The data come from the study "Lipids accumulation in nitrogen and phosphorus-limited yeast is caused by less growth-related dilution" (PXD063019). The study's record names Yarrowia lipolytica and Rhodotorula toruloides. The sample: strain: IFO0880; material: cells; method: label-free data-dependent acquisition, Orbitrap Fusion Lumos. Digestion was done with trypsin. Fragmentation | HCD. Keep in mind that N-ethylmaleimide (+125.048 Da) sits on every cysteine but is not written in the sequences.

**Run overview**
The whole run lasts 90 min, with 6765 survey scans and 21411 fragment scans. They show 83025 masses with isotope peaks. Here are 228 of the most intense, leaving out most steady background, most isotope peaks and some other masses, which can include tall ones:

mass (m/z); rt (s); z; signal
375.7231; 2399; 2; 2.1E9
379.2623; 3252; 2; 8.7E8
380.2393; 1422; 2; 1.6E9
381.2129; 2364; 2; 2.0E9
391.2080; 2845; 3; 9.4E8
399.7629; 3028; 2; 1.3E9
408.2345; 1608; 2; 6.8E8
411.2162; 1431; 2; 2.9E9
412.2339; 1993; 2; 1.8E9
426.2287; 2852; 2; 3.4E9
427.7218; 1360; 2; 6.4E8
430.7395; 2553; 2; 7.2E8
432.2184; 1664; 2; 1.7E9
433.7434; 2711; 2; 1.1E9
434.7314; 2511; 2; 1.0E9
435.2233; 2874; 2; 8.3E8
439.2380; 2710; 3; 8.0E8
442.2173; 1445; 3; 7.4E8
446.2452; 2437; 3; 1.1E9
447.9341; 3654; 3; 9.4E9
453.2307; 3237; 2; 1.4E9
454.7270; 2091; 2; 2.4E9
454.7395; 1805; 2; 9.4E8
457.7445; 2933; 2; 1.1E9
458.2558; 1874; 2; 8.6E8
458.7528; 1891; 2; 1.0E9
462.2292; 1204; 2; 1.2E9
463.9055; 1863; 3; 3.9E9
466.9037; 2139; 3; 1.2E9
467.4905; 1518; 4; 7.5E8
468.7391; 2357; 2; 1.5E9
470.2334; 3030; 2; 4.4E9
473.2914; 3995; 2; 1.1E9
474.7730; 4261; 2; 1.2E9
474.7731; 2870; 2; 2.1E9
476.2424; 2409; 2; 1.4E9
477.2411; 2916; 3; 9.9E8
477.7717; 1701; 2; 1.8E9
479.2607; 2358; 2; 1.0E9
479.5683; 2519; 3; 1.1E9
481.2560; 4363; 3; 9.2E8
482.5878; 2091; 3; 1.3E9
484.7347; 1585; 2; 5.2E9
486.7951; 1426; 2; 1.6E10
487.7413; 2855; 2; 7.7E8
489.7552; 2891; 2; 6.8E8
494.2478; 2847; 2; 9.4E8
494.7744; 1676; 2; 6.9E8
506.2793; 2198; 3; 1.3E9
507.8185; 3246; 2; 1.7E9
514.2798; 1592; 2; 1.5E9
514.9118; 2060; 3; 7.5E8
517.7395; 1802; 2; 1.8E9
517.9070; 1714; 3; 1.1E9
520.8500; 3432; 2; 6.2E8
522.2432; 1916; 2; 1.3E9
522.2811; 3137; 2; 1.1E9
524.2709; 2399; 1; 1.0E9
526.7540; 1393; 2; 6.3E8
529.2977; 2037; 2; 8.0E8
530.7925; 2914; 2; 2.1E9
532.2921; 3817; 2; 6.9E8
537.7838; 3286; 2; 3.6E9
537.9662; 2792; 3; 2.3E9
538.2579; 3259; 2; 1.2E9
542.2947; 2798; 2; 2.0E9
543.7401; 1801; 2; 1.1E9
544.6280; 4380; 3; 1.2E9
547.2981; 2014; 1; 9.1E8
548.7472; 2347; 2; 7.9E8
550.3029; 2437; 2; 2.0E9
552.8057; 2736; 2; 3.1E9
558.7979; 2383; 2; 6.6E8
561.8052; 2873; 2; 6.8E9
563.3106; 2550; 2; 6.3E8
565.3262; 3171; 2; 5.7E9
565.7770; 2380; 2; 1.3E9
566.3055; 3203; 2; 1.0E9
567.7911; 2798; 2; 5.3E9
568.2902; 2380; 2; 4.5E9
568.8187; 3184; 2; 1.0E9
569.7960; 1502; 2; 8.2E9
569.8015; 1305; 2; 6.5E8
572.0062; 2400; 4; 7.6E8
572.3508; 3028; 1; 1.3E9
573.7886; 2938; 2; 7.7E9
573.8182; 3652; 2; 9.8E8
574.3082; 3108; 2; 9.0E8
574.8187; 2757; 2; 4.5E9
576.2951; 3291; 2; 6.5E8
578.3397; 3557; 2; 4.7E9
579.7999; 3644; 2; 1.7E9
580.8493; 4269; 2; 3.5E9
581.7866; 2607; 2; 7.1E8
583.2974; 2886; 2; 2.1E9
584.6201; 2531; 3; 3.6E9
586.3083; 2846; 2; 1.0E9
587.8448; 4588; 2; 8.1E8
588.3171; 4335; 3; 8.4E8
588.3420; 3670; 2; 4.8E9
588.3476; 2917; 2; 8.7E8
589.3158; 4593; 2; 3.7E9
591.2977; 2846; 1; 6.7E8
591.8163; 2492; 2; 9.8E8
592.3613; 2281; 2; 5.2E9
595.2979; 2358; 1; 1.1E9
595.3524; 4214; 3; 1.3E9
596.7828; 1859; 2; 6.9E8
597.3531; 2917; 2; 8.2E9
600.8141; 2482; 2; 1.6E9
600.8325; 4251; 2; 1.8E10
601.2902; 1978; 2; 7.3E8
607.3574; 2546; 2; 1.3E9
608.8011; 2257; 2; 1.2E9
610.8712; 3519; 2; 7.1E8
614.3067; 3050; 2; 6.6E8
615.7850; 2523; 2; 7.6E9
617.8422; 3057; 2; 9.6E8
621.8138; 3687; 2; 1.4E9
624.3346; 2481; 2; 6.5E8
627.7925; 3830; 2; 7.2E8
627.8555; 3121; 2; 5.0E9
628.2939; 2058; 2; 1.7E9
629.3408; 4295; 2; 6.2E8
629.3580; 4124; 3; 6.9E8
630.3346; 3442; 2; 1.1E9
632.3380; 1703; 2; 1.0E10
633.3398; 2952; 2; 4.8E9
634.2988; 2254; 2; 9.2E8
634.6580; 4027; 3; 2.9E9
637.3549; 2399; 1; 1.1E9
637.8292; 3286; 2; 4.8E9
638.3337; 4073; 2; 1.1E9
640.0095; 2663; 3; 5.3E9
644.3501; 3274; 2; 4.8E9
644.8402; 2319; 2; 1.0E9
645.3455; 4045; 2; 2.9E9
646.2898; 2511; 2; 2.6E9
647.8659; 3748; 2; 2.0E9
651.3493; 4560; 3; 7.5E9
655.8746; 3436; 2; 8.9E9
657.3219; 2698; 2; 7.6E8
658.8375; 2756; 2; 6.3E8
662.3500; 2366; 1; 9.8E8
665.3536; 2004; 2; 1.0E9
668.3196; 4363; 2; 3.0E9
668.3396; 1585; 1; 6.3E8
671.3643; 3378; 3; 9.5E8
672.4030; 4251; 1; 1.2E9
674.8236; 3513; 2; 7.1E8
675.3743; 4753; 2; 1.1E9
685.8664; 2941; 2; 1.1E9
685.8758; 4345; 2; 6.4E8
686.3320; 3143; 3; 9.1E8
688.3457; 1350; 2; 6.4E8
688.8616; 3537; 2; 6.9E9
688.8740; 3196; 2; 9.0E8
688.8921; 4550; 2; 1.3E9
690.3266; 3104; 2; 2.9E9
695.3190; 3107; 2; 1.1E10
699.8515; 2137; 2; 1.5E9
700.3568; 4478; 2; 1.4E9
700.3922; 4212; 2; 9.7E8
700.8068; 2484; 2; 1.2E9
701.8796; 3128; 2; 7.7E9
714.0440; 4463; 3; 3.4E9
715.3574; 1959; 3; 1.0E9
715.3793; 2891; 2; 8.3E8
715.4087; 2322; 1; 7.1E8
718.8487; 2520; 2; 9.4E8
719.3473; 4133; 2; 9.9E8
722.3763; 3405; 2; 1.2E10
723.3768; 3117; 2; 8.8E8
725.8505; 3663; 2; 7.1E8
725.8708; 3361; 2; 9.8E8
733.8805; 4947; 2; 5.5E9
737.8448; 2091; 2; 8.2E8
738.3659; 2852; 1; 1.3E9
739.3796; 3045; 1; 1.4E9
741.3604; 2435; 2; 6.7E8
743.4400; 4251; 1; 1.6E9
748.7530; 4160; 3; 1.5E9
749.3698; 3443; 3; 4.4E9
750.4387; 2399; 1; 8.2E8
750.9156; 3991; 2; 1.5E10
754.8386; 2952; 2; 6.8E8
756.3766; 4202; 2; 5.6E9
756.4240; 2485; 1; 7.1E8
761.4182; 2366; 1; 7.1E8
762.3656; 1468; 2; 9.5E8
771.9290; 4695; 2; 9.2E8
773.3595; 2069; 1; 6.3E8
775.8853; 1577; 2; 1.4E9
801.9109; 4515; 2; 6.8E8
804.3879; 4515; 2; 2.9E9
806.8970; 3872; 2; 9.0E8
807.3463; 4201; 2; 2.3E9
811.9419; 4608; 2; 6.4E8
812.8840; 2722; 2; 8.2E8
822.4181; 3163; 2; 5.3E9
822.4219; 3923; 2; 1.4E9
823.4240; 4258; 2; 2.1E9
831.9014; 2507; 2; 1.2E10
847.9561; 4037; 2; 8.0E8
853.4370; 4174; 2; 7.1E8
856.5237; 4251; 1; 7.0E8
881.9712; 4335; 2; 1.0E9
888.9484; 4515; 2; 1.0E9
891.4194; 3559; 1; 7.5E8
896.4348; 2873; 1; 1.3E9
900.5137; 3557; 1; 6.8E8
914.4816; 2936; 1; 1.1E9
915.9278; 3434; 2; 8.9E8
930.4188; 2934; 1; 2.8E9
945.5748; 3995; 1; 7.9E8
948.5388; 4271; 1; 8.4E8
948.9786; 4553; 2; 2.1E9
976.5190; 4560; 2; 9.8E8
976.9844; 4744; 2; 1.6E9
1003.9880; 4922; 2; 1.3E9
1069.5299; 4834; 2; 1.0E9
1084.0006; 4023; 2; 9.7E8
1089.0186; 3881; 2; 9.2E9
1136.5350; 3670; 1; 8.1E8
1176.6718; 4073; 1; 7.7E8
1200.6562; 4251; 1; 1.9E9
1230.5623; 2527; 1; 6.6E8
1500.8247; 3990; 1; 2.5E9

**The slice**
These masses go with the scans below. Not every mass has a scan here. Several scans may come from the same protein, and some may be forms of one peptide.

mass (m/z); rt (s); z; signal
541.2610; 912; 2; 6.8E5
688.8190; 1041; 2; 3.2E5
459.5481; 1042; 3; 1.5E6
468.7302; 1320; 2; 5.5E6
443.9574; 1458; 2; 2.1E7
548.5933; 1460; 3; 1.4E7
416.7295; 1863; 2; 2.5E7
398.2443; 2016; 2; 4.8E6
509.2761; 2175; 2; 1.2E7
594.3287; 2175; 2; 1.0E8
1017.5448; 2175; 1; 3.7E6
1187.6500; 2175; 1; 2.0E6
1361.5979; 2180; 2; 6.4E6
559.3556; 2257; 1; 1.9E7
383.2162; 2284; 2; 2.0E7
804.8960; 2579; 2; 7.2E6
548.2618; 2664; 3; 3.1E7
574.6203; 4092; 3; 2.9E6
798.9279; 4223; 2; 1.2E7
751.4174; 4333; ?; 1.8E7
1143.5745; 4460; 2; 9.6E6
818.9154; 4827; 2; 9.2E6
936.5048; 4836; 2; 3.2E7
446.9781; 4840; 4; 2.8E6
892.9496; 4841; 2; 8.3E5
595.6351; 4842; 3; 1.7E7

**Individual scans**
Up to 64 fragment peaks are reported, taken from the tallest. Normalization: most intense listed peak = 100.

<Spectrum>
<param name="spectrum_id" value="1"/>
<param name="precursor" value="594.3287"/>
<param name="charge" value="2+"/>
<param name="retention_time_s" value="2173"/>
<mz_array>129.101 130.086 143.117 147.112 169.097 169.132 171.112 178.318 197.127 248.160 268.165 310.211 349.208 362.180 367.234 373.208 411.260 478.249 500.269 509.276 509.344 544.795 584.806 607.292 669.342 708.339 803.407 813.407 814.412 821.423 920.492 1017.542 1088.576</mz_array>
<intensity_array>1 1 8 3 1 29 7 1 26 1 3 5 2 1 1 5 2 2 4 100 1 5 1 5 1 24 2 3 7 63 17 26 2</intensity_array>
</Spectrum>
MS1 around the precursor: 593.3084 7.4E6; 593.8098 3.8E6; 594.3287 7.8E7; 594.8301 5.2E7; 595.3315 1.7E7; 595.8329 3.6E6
Likeliest peptide: VAPVITEETTK (0.99)
From: Pheromone-processing carboxypeptidase KEX1 (Rt10032_c19g6174, A0A511KP58)
Peak assignments:
mz,ion
129.101,y(1)-H2O
130.086,y(1)-NH3
143.117,a(2)
147.112,y(1)
169.097,int(AP)
169.132,int(PV-CO)
171.112,b(2)
197.127,int(PV)
248.160,y(2)
268.165,b(3)
310.211,int(PVI)
349.208,y(3)
367.234,b(4)
411.260,int(PVIT)
478.249,y(4)
500.269,y(9)-H2O^2
509.276,y(9)^2
544.795,y(10)^2
607.292,y(5)
669.342,int(PVITEE)
708.339,y(6)
803.407,y(7)-H2O
821.423,y(7)
920.492,y(8)
1017.542,y(9)
1088.576,y(10)

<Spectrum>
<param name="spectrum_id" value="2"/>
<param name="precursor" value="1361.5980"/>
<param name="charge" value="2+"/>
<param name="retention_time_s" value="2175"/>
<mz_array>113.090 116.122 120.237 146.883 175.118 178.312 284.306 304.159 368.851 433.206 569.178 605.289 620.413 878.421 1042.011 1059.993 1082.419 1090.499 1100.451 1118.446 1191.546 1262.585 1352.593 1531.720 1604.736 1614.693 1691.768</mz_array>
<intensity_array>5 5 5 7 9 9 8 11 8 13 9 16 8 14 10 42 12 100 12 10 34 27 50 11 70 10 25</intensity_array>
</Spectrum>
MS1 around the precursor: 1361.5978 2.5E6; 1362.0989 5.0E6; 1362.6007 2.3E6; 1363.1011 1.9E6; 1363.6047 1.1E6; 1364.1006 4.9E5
Likeliest peptide: QDGDSTPASTASPSSAATPDSSVTAEER (0.90)
From: Lon protease homolog, mitochondrial (FGENESH: predicted gene_1.188, A0A0K3C6Q9)
Peak assignments:
mz,ion
175.118,y(1)
304.159,y(2)
433.206,y(3)
605.289,y(5)
878.421,y(8)
1059.993,y(22)^2
1090.499,y(10)
1100.451,b(12)-H2O
1118.446,b(12)
1191.546,y(11)
1262.585,y(12)
1352.593,parent-H2O^2
1604.736,y(16)
1614.693,b(18)-H2O
1691.768,y(17)

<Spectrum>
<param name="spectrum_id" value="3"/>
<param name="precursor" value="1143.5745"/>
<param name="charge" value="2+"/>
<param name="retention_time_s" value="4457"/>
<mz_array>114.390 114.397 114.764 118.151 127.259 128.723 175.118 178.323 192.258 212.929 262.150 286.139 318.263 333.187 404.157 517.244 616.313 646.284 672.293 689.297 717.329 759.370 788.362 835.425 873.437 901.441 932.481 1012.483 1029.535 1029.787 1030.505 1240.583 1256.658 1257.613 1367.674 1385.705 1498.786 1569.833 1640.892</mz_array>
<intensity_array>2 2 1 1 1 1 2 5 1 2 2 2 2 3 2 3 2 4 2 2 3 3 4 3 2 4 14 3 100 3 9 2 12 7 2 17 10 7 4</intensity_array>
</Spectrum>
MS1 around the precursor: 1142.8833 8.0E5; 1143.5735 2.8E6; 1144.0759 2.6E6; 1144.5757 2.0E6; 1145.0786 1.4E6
Likeliest peptide: GDIVGGM(+15.99)AALELNPPPEYLASR (0.99)
From: Threonine--tRNA ligase, cytoplasmic (AAT19DRAFT_15848, A0A2T0A512)
Peak assignments:
mz,ion
175.118,y(1)
262.150,y(2)
286.139,b(3)
333.187,y(3)
646.284,b(7)
717.329,b(8)
788.362,b(9)
835.425,y(7)
901.441,b(10)
932.481,y(8)
1012.483,b(11)-H2O
1029.535,y(9)
1240.583,b(13)-NH3
1256.658,y(11)
1257.613,b(13)
1385.705,y(12)
1498.786,y(13)
1569.833,y(14)

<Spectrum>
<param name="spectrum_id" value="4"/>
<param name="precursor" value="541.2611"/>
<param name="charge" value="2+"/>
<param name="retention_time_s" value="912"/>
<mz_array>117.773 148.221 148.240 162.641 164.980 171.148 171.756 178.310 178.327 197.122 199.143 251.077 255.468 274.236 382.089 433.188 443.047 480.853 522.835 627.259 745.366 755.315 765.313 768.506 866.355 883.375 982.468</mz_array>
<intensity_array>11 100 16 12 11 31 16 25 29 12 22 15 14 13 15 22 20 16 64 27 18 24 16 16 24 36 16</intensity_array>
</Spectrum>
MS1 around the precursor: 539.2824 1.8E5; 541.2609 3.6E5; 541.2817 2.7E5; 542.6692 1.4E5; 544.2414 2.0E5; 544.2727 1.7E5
Likeliest peptide: VVQQSDYDK (0.90)
From: Threonine--tRNA ligase, cytoplasmic (AAT19DRAFT_15848, A0A2T0A512)
Peak assignments:
mz,ion
171.148,a(2)
199.143,b(2)
433.188,y(7)-H2O^2
627.259,y(5)
755.315,y(6)
866.355,y(7)-NH3
883.375,y(7)

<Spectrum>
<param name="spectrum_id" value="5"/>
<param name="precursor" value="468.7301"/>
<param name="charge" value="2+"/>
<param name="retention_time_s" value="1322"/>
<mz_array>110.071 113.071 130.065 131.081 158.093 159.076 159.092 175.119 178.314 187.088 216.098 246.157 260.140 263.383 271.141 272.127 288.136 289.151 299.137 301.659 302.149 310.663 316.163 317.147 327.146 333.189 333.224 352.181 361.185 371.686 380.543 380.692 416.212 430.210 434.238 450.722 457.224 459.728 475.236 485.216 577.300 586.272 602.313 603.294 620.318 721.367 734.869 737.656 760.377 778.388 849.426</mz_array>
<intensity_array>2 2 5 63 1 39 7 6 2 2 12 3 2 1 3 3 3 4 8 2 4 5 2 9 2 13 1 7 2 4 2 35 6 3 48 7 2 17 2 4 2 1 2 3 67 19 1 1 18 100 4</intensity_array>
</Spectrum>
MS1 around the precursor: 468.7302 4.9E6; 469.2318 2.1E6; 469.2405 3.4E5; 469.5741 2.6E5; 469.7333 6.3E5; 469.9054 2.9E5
Likeliest peptide: SAGTWTSAR (0.99)
From: Pheromone-processing carboxypeptidase KEX1 (Rt10032_c19g6174, A0A511KP58)
Peak assignments:
mz,ion
131.081,a(2)
158.093,y(1)-NH3
159.076,b(2)
159.092,Imm-W
175.119,y(1)
216.098,b(3)
246.157,y(2)
260.140,int(TW-CO)
288.136,int(TW)
289.151,a(4)
299.137,b(4)-H2O
301.659,y(5)-H2O^2
302.149,y(5)-NH3^2
310.663,y(5)^2
316.163,y(3)-NH3
317.147,b(4)
333.189,y(3)
352.181,y(6)-H2O^2
361.185,y(6)^2
380.692,y(7)-H2O^2
416.212,y(8)-H2O^2
434.238,y(4)
459.728,parent-H2O^2
485.216,b(5)-H2O
602.313,y(5)-H2O
603.294,y(5)-NH3
620.318,y(5)
721.367,y(6)
760.377,y(7)-H2O
778.388,y(7)
849.426,y(8)

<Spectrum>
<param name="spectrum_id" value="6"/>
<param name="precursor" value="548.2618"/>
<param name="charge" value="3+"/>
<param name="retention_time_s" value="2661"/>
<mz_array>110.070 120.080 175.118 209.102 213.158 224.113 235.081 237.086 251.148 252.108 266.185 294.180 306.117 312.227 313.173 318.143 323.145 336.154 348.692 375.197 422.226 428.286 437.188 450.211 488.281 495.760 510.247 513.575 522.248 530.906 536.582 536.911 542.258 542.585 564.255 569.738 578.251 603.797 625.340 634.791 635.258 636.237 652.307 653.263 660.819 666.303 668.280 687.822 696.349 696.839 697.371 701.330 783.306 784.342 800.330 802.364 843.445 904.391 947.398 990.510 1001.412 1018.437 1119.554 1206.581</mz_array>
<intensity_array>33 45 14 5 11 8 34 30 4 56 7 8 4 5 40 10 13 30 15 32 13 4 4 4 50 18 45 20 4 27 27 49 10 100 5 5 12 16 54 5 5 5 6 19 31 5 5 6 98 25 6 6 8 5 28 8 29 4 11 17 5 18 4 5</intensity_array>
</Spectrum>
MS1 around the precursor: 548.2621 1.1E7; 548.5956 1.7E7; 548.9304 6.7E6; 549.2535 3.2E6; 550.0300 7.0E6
Likeliest peptide: NHANSEFFAHLAER (0.99)
From: Uncharacterized protein (FGENESH: predicted gene_10.91, A0A0K3CKD2)
Peak assignments:
mz,ion
110.070,Imm-H
120.080,Imm-F
175.118,y(1)
209.102,int(HA)
224.113,a(2)
235.081,b(2)-NH3
251.148,int(HL)
252.108,b(2)
306.117,b(3)-NH3
313.173,y(5)^2
323.145,b(3)
348.692,y(6)^2
375.197,y(3)
422.226,y(7)^2
437.188,b(4)
488.281,y(4)
495.760,y(8)^2
510.247,y(13)^3
542.258,parent-H2O^3
542.585,parent-NH3^3
569.738,b(10)-NH3^2
578.251,b(10)^2
603.797,y(10)^2
625.340,y(5)
634.791,b(11)^2
635.258,b(6)-H2O
636.237,b(6)-NH3
652.307,y(11)-NH3^2
653.263,b(6)
660.819,y(11)^2
687.822,y(12)-NH3^2
783.306,b(7)-NH3
800.330,b(7)
843.445,y(7)
947.398,b(8)
990.510,y(8)
1001.412,b(9)-NH3
1018.437,b(9)
1119.554,y(9)
1206.581,y(10)

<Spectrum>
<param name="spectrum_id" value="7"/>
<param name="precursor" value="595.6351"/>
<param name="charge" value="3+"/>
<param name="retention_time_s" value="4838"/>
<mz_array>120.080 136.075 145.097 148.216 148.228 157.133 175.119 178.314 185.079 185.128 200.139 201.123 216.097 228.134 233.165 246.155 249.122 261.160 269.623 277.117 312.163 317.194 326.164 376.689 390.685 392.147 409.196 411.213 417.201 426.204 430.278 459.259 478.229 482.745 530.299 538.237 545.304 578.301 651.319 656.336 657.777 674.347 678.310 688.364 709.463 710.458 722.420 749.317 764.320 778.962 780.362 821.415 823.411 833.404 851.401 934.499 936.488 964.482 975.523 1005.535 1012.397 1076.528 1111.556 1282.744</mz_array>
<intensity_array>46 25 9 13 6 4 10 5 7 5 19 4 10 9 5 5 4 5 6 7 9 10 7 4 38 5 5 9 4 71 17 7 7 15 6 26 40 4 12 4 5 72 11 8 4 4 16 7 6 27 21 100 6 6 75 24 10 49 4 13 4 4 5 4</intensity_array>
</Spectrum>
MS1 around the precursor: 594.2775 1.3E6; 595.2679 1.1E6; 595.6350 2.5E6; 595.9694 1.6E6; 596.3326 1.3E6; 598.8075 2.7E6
Likeliest peptide: RHDEIEALFEDLAAR (0.99)
From: Pheromone-processing carboxypeptidase KEX1 (Rt10032_c19g6174, A0A511KP58)
Peak assignments:
mz,ion
120.080,Imm-F
157.133,int(AL-CO)
175.119,y(1)
185.128,int(AL)
233.165,int(LF-CO)
246.155,y(2)
249.122,int(FE-CO)
261.160,int(LF)
269.623,b(4)^2
277.117,int(FE)
317.194,y(3)
326.164,b(5)^2
390.685,b(6)^2
392.147,int(FED)
409.196,b(3)
411.213,y(7)^2
417.201,b(7)-H2O^2
426.204,b(7)^2
430.278,y(4)
482.745,b(8)^2
538.237,b(4)
545.304,y(5)
651.319,b(5)
656.336,y(6)-H2O
674.347,y(6)
678.310,b(11)^2
780.362,b(6)
821.415,y(7)
823.411,a(7)
851.401,b(7)
934.499,y(8)
936.488,a(8)
964.482,b(8)
1005.535,y(9)
1111.556,b(9)

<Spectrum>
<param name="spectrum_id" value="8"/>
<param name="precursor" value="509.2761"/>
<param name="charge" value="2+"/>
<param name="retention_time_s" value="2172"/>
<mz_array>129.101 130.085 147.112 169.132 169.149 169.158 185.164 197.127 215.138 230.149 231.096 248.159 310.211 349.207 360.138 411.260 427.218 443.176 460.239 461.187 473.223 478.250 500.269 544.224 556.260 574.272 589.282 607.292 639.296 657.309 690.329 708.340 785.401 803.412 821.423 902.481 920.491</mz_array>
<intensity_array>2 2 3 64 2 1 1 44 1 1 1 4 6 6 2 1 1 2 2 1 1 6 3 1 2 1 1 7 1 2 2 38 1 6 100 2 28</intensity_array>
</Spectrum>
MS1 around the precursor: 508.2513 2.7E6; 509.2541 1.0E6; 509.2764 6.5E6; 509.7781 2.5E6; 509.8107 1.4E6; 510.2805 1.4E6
Compared with scan 1, this peptide measures about 170.11 Da lighter. The two peak together, so the shorter may have broken off the longer in the ion source. Recurring here: that scan's y(1), y(2), y(3), y(4), y(5), y(6), y(7) and y(8). Shifted by that mass: that scan's b(4) to 197.127 (b(2) here).
Likeliest peptide: PVITEETTK (0.99)
From: Pheromone-processing carboxypeptidase KEX1 (Rt10032_c19g6174, A0A511KP58)
Peak assignments:
mz,ion
129.101,y(1)-H2O
130.085,y(1)-NH3
147.112,y(1)
169.132,a(2)
197.127,b(2)
215.138,int(IT)
230.149,y(2)-H2O
231.096,int(TE)
248.159,y(2)
310.211,b(3)
349.207,y(3)
360.138,int(TEE)
411.260,b(4)
460.239,y(4)-H2O
461.187,int(TEET)
473.223,int(ITEE)
478.250,y(4)
500.269,parent-H2O^2
589.282,y(5)-H2O
607.292,y(5)
690.329,y(6)-H2O
708.340,y(6)
803.412,y(7)-H2O
821.423,y(7)
902.481,y(8)-H2O
920.491,y(8)

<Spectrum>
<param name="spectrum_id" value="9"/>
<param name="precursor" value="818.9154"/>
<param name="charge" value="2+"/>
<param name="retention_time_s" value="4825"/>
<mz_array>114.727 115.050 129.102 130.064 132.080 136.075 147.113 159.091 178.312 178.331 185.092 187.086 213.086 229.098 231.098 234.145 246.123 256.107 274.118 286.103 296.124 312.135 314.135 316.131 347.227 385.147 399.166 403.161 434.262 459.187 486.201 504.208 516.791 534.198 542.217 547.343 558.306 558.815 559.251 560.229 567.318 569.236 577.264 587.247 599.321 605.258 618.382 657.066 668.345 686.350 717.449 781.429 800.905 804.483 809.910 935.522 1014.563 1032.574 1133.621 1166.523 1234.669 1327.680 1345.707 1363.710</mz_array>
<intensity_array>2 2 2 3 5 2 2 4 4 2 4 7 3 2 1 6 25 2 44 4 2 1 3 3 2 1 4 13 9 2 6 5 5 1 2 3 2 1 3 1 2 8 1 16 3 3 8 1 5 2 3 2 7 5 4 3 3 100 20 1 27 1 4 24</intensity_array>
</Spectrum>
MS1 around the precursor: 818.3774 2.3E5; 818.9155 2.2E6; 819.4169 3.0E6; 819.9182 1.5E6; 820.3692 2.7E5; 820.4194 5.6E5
Likeliest peptide: SWETTPMSVALSISK (0.99)
From: Threonine--tRNA ligase, cytoplasmic (AAT19DRAFT_15848, A0A2T0A512)
Peak assignments:
mz,ion
129.102,y(1)-H2O
147.113,y(1)
159.091,Imm-W
213.086,int(ET-H2O)
229.098,int(PM)
231.098,int(ET)
234.145,y(2)
246.123,a(2)
256.107,b(2)-H2O
274.118,b(2)
316.131,int(WE)
347.227,y(3)
385.147,b(3)-H2O
403.161,b(3)
434.262,y(4)
486.201,b(4)-H2O
504.208,b(4)
516.791,y(10)^2
547.343,y(5)
558.306,y(11)-H2O^2
567.318,y(11)^2
577.264,a(5)
587.247,b(5)-H2O
599.321,int(PMSVAL)
605.258,b(5)
618.382,y(6)
717.449,y(7)
804.483,y(8)
809.910,parent-H2O^2
935.522,y(9)
1014.563,y(10)-H2O
1032.574,y(10)
1133.621,y(11)
1234.669,y(12)
1345.707,y(13)-H2O
1363.710,y(13)

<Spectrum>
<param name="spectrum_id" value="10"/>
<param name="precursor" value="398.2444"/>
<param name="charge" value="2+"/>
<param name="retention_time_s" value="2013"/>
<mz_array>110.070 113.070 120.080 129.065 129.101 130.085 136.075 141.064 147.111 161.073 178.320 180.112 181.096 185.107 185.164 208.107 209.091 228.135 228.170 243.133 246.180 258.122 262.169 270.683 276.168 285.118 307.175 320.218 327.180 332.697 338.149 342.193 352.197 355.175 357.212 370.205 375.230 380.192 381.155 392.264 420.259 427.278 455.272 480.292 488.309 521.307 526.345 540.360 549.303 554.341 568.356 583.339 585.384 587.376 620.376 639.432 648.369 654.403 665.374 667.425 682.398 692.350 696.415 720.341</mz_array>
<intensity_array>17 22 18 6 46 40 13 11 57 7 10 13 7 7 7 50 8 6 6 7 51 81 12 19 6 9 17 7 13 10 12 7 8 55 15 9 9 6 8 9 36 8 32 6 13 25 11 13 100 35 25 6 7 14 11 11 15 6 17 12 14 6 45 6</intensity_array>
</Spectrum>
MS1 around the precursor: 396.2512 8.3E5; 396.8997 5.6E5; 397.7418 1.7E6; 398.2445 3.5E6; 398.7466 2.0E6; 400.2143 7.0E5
Likeliest peptide: unknown

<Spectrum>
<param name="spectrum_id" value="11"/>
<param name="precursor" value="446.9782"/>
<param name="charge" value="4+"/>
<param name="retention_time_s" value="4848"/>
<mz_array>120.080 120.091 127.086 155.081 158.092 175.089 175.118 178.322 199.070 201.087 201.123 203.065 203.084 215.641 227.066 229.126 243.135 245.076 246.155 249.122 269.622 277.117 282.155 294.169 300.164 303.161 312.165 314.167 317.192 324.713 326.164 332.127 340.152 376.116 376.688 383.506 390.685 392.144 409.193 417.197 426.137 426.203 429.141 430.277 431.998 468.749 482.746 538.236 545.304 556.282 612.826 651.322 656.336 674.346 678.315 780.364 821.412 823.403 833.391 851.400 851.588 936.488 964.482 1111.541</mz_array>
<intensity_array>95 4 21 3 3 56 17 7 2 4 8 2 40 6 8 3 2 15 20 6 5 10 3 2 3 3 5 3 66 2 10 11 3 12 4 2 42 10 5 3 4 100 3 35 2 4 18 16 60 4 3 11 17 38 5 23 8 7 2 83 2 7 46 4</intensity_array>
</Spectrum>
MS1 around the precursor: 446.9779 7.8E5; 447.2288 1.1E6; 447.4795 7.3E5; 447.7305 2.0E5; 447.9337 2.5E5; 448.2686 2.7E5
The same neutral mass as scan 7, at another charge and at about the same time. The peaks in common include scan 7's b(11)^2, y(1), y(2), y(3), y(4), y(5), y(6) and y(7).
Likeliest peptide: RHDEIEALFEDLAAR (0.99)
From: Pheromone-processing carboxypeptidase KEX1 (Rt10032_c19g6174, A0A511KP58)
Peak assignments:
mz,ion
120.080,Imm-F
158.092,y(1)-NH3
175.118,y(1)
201.087,int(EA)
215.641,y(4)^2
227.066,int(DE-H2O)
243.135,int(EI)
245.076,int(DE)
246.155,y(2)
249.122,int(FE-CO)
269.622,b(4)^2
277.117,int(FE)
294.169,b(2)
300.164,y(3)-NH3
317.192,y(3)
326.164,b(5)^2
390.685,b(6)^2
392.144,int(FED)
409.193,b(3)
417.197,b(7)-H2O^2
426.203,b(7)^2
430.277,y(4)
482.746,b(8)^2
538.236,b(4)
545.304,y(5)
556.282,b(9)^2
651.322,b(5)
656.336,y(6)-H2O
674.346,y(6)
678.315,b(11)^2
780.364,b(6)
821.412,y(7)
823.403,a(7)
833.391,b(7)-H2O
851.400,b(7)
936.488,a(8)
964.482,b(8)
1111.541,b(9)

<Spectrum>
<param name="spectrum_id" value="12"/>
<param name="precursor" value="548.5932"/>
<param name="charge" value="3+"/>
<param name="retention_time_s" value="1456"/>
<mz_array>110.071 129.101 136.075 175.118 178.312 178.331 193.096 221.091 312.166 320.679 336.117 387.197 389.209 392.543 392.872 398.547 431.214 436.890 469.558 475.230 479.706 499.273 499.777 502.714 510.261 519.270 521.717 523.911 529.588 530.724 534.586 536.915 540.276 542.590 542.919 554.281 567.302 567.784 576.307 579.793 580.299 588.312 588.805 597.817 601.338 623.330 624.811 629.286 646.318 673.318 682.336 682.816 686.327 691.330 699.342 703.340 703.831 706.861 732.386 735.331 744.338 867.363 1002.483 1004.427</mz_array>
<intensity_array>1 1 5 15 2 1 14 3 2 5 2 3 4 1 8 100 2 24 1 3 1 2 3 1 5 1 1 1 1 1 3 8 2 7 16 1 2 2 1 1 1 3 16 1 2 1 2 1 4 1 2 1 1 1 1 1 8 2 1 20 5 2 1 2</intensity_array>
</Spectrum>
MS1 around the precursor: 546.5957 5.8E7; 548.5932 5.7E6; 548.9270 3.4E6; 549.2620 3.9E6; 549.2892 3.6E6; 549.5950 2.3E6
Likeliest peptide: GYDDPYRHPRPDR (0.98)
From: BY PROTMAP: gi|647397343|emb|CDR40319.1| RHTO0S05e01420g1_1 [Rhodosporidium toruloides] (FGENESH: predicted gene_6.480, A0A0K3CGH5)
Peak assignments:
mz,ion
110.071,Imm-H
136.075,Imm-Y
175.118,y(1)
193.096,a(2)
221.091,b(2)
312.166,y(5)-NH3^2
320.679,y(5)^2
336.117,b(3)
387.197,y(3)
389.209,y(6)^2
436.890,y(10)^3
475.230,y(11)^3
502.714,b(8)^2
529.588,y(12)^3
540.276,y(8)-NH3^2
542.590,parent-H2O^3
542.919,parent-NH3^3
554.281,int(PYRH)
588.312,y(9)-H2O^2
588.805,y(9)-NH3^2
623.330,y(5)-NH3
629.286,b(10)^2
646.318,y(10)-NH3^2
703.340,y(11)-H2O^2
703.831,y(11)-NH3^2
735.331,b(12)^2
867.363,b(7)
1004.427,b(8)

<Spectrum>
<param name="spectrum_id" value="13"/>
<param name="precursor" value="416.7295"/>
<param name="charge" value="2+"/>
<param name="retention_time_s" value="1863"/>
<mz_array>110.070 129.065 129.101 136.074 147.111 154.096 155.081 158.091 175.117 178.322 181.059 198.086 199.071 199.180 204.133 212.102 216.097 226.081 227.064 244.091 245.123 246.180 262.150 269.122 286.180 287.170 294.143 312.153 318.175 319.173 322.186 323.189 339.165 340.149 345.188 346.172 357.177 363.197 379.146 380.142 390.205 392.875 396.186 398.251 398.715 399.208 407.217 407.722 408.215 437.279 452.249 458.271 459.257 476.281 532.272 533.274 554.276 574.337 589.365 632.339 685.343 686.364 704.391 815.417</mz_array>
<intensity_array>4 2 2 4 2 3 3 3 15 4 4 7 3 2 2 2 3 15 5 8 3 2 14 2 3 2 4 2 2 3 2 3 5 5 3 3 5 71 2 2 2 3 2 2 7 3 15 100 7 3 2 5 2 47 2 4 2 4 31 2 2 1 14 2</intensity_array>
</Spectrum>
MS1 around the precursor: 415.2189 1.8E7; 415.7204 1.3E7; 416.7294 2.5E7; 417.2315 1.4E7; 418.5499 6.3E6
Likeliest peptide: QDLLTSR (0.99)
From: RNA helicase (RHTO0S_01e00298g, A0A061AD61)
Peak assignments:
mz,ion
158.091,y(1)-NH3
175.117,y(1)
216.097,a(2)
226.081,b(2)-H2O
227.064,b(2)-NH3
244.091,b(2)
245.123,y(2)-NH3
262.150,y(2)
286.180,y(5)-H2O^2
339.165,b(3)-H2O
340.149,b(3)-NH3
345.188,y(3)-H2O
346.172,y(3)-NH3
357.177,b(3)
363.197,y(3)
407.722,parent-H2O^2
408.215,parent-NH3^2
452.249,b(4)-H2O
458.271,y(4)-H2O
459.257,y(4)-NH3
476.281,y(4)
554.276,b(5)-NH3
589.365,y(5)
704.391,y(6)

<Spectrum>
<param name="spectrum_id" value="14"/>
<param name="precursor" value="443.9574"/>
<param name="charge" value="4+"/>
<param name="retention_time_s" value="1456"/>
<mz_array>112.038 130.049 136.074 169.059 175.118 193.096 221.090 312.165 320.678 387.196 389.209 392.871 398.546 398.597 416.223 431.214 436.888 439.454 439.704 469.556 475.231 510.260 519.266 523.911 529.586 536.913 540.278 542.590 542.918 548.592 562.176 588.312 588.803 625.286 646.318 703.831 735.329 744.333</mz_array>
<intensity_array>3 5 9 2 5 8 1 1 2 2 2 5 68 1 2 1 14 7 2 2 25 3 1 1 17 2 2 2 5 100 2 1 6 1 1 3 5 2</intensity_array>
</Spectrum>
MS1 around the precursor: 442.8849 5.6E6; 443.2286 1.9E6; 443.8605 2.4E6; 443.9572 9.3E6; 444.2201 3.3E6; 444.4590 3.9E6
Relative to scan 12, the neutral mass is about 129.04 Da heavier. The peaks in common include scan 12's y(1), y(3), y(5)^2, y(6)^2, y(10)^3, y(11)^3 and y(12)^3.
Likeliest peptide: (+42.01)-SGYDDPYRHPRPDR (0.95)
From: BY PROTMAP: gi|647397343|emb|CDR40319.1| RHTO0S05e01420g1_1 [Rhodosporidium toruloides] (FGENESH: predicted gene_6.480, A0A0K3CGH5)
Peak assignments:
mz,ion
130.049,b(1)
136.074,Imm-Y
169.059,b(2)-H2O
175.118,y(1)
193.096,int(GY-CO)
221.090,int(GY)
312.165,y(5)-NH3^2
320.678,y(5)^2
387.196,y(3)
389.209,y(6)^2
398.546,y(9)^3
436.888,y(10)^3
439.454,parent-H2O^4
439.704,parent-NH3^4
475.231,y(11)^3
529.586,y(12)^3
540.278,y(8)-NH3^2
548.592,y(13)^3
562.176,b(5)-H2O
588.312,y(9)-H2O^2
588.803,y(9)-NH3^2
646.318,y(10)-NH3^2
703.831,y(11)-NH3^2

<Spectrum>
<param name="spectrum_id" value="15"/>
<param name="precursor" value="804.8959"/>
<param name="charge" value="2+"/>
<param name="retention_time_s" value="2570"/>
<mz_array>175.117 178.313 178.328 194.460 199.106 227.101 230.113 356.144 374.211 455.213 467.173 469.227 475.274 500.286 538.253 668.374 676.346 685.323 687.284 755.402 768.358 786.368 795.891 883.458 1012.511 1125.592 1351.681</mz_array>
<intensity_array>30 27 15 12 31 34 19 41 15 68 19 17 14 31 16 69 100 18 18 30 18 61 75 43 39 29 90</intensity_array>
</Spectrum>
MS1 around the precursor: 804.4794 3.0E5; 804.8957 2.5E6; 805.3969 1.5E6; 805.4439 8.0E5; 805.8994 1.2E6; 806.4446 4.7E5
Likeliest peptide: QEPELEQSPAPIDR (0.99)
From: Lon protease homolog, mitochondrial (FGENESH: predicted gene_1.188, A0A0K3C6Q9)
Peak assignments:
mz,ion
175.117,y(1)
199.106,int(EP-CO)
227.101,int(EP)
230.113,a(2)
356.144,int(EPE)
467.173,b(4)-NH3
469.227,int(EPEL)
500.286,y(4)
668.374,y(6)
676.346,y(12)^2
755.402,y(7)
795.891,parent-H2O^2
883.458,y(8)
1012.511,y(9)
1125.592,y(10)
1351.681,y(12)

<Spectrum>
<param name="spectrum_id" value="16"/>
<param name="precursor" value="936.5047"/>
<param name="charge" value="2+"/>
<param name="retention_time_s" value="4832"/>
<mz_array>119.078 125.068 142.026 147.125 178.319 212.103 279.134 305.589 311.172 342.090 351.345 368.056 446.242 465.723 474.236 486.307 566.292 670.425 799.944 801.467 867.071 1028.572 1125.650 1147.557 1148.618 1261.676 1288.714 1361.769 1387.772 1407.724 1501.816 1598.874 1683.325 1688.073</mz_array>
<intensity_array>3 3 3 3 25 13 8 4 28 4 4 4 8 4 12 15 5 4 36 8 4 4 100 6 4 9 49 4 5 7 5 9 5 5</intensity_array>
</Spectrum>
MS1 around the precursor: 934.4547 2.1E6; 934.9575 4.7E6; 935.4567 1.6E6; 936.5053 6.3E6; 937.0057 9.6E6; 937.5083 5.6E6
Likeliest peptide: SSVPNVYPQVMALPITR (0.99)
From: Lon protease homolog, mitochondrial (FGENESH: predicted gene_1.188, A0A0K3C6Q9)
Peak assignments:
mz,ion
212.103,int(PN)
311.172,int(VPN)
474.236,int(PNVY)
486.307,y(4)
566.292,b(6)-H2O
670.425,y(6)
799.944,y(14)^2
801.467,y(7)
1125.650,y(10)
1288.714,y(11)
1387.772,y(12)
1501.816,y(13)
1598.874,y(14)

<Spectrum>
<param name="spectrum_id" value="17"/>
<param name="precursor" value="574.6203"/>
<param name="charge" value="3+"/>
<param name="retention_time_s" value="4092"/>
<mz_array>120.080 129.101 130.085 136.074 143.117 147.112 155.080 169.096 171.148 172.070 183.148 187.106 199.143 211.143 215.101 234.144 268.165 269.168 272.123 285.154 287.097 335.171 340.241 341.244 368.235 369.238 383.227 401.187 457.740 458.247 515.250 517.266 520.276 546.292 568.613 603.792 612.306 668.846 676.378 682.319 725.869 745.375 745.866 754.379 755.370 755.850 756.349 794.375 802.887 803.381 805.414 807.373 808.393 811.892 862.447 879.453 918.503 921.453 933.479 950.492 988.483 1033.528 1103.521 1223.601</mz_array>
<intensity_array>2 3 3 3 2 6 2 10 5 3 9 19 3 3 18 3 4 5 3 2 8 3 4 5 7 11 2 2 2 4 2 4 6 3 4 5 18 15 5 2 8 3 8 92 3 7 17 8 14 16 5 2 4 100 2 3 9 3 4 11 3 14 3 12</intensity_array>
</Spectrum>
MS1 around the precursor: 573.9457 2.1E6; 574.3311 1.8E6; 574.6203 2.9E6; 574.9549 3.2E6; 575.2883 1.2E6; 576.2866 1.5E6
Likeliest peptide: VDGNLW(+3.99)DLERPFEK (0.90)
From: Threonine--tRNA ligase, cytoplasmic (AAT19DRAFT_15848, A0A2T0A512)
Peak assignments:
mz,ion
120.080,Imm-F
129.101,y(1)-H2O
130.085,y(1)-NH3
147.112,y(1)
172.070,int(GN)
187.106,a(2)
215.101,b(2)
272.123,b(3)
285.154,int(GNL)
287.097,int(DGN)
517.266,y(8)^2
520.276,y(4)
568.613,parent-H2O^3
603.792,y(9)-NH3^2
612.306,y(9)^2
668.846,y(10)^2
676.378,y(5)
725.869,y(11)^2
745.375,y(12)-H2O^2
745.866,y(12)-NH3^2
754.379,y(12)^2
802.887,y(13)-H2O^2
803.381,y(13)-NH3^2
805.414,y(6)
811.892,y(13)^2
918.503,y(7)
1033.528,y(8)
1223.601,y(9)

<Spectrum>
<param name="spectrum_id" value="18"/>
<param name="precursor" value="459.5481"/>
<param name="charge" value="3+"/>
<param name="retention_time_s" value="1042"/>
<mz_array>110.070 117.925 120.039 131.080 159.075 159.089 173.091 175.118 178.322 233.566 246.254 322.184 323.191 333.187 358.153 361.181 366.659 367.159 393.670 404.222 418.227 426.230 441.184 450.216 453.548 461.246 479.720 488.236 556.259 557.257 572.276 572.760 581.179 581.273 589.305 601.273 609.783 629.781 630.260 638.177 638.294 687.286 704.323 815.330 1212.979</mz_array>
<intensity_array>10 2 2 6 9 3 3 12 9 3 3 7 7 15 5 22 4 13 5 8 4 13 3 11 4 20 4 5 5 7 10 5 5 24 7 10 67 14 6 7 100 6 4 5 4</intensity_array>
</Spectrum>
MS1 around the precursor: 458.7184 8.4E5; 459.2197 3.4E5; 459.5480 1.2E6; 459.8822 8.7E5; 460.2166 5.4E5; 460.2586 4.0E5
Likeliest peptide: TGGWRDDQGASAR (0.99)
From: BY PROTMAP: gi|647397343|emb|CDR40319.1| RHTO0S05e01420g1_1 [Rhodosporidium toruloides] (FGENESH: predicted gene_6.480, A0A0K3CGH5)
Peak assignments:
mz,ion
131.080,a(2)
159.075,b(2)
159.089,Imm-W
175.118,y(1)
333.187,y(3)
404.222,y(4)
453.548,parent-H2O^3
461.246,y(5)
479.720,y(9)-NH3^2
488.236,y(9)^2
572.276,y(6)-NH3
572.760,y(10)-NH3^2
581.273,y(10)^2
589.305,y(6)
601.273,y(11)-NH3^2
609.783,y(11)^2
629.781,y(12)-NH3^2
638.294,y(12)^2
704.323,y(7)

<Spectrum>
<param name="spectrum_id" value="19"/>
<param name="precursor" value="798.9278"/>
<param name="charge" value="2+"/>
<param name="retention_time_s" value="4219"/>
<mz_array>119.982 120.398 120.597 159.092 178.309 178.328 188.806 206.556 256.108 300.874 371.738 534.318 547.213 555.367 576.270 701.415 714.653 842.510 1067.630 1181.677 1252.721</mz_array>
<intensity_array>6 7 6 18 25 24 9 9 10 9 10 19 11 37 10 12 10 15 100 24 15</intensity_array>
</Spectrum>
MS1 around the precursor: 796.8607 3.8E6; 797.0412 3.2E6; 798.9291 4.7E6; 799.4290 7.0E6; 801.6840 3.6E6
Likeliest peptide: WSAANPQTSVPLLGR (0.85)
Peak assignments:
mz,ion
159.092,Imm-W
256.108,b(2)-H2O
534.318,y(10)^2
555.367,y(5)
842.510,y(8)
1067.630,y(10)
1181.677,y(11)
1252.721,y(12)

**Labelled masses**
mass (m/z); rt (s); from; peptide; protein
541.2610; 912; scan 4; VVQQSDYDK; Threonine--tRNA ligase, cytoplasmic (A0A2T0A512)
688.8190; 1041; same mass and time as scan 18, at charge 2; TGGWRDDQGASAR; BY PROTMAP: gi|647397343|emb|CDR40319.1| RHTO0S05e01420g1_1 [Rhodosporidium toruloides] (A0A0K3CGH5)
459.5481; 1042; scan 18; TGGWRDDQGASAR; BY PROTMAP: gi|647397343|emb|CDR40319.1| RHTO0S05e01420g1_1 [Rhodosporidium toruloides] (A0A0K3CGH5)
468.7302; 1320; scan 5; SAGTWTSAR; Pheromone-processing carboxypeptidase KEX1 (A0A511KP58)
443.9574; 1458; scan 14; (+42.01)-SGYDDPYRHPRPDR; BY PROTMAP: gi|647397343|emb|CDR40319.1| RHTO0S05e01420g1_1 [Rhodosporidium toruloides] (A0A0K3CGH5)
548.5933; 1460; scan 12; GYDDPYRHPRPDR; BY PROTMAP: gi|647397343|emb|CDR40319.1| RHTO0S05e01420g1_1 [Rhodosporidium toruloides] (A0A0K3CGH5)
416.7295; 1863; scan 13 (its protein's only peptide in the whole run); QDLLTSR; RNA helicase (A0A061AD61) (rests on one peptide)
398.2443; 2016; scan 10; unknown; -
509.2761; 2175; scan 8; PVITEETTK; Pheromone-processing carboxypeptidase KEX1 (A0A511KP58)
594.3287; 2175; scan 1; VAPVITEETTK; Pheromone-processing carboxypeptidase KEX1 (A0A511KP58)
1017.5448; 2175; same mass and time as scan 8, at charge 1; PVITEETTK; Pheromone-processing carboxypeptidase KEX1 (A0A511KP58)
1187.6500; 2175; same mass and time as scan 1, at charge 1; VAPVITEETTK; Pheromone-processing carboxypeptidase KEX1 (A0A511KP58)
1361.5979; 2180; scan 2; QDGDSTPASTASPSSAATPDSSVTAEER; Lon protease homolog, mitochondrial (A0A0K3C6Q9)
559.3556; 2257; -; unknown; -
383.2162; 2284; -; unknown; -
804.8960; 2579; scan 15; QEPELEQSPAPIDR; Lon protease homolog, mitochondrial (A0A0K3C6Q9)
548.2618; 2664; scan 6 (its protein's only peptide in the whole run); NHANSEFFAHLAER; Uncharacterized protein (A0A0K3CKD2) (rests on one peptide)
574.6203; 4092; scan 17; VDGNLW(+3.99)DLERPFEK; Threonine--tRNA ligase, cytoplasmic (A0A2T0A512)
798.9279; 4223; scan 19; WSAANPQTSVPLLGR; -
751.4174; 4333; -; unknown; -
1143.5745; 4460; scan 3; GDIVGGM(+15.99)AALELNPPPEYLASR; Threonine--tRNA ligase, cytoplasmic (A0A2T0A512)
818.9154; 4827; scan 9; SWETTPMSVALSISK; Threonine--tRNA ligase, cytoplasmic (A0A2T0A512)
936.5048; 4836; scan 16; SSVPNVYPQVMALPITR; Lon protease homolog, mitochondrial (A0A0K3C6Q9)
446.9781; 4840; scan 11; RHDEIEALFEDLAAR; Pheromone-processing carboxypeptidase KEX1 (A0A511KP58)
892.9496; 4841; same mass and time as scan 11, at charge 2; RHDEIEALFEDLAAR; Pheromone-processing carboxypeptidase KEX1 (A0A511KP58)
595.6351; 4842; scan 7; RHDEIEALFEDLAAR; Pheromone-processing carboxypeptidase KEX1 (A0A511KP58)

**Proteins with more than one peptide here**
- Scans 1, 5, 7, 8 and 11: 4 peptides of Pheromone-processing carboxypeptidase KEX1 (Rt10032_c19g6174, A0A511KP58). These scans cover residues 448-456, 1340-1350 and 1427-1441 of its 1597 residues.
- Scans 2, 15 and 16: 3 peptides of Lon protease homolog, mitochondrial (FGENESH: predicted gene_1.188, A0A0K3C6Q9). These scans cover residues 175-191, 354-367 and 946-973 of its 1226 residues.
- Scans 3, 4, 9 and 17: 4 peptides of Threonine--tRNA ligase, cytoplasmic (AAT19DRAFT_15848, A0A2T0A512). These scans cover residues 85-106, 143-157, 168-181 and 240-248 of its 781 residues.
- Scans 12, 14 and 18: 3 peptides of BY PROTMAP: gi|647397343|emb|CDR40319.1| RHTO0S05e01420g1_1 [Rhodosporidium toruloides] (FGENESH: predicted gene_6.480, A0A0K3CGH5). These scans cover residues 2-15 and 236-248 of its 818 residues.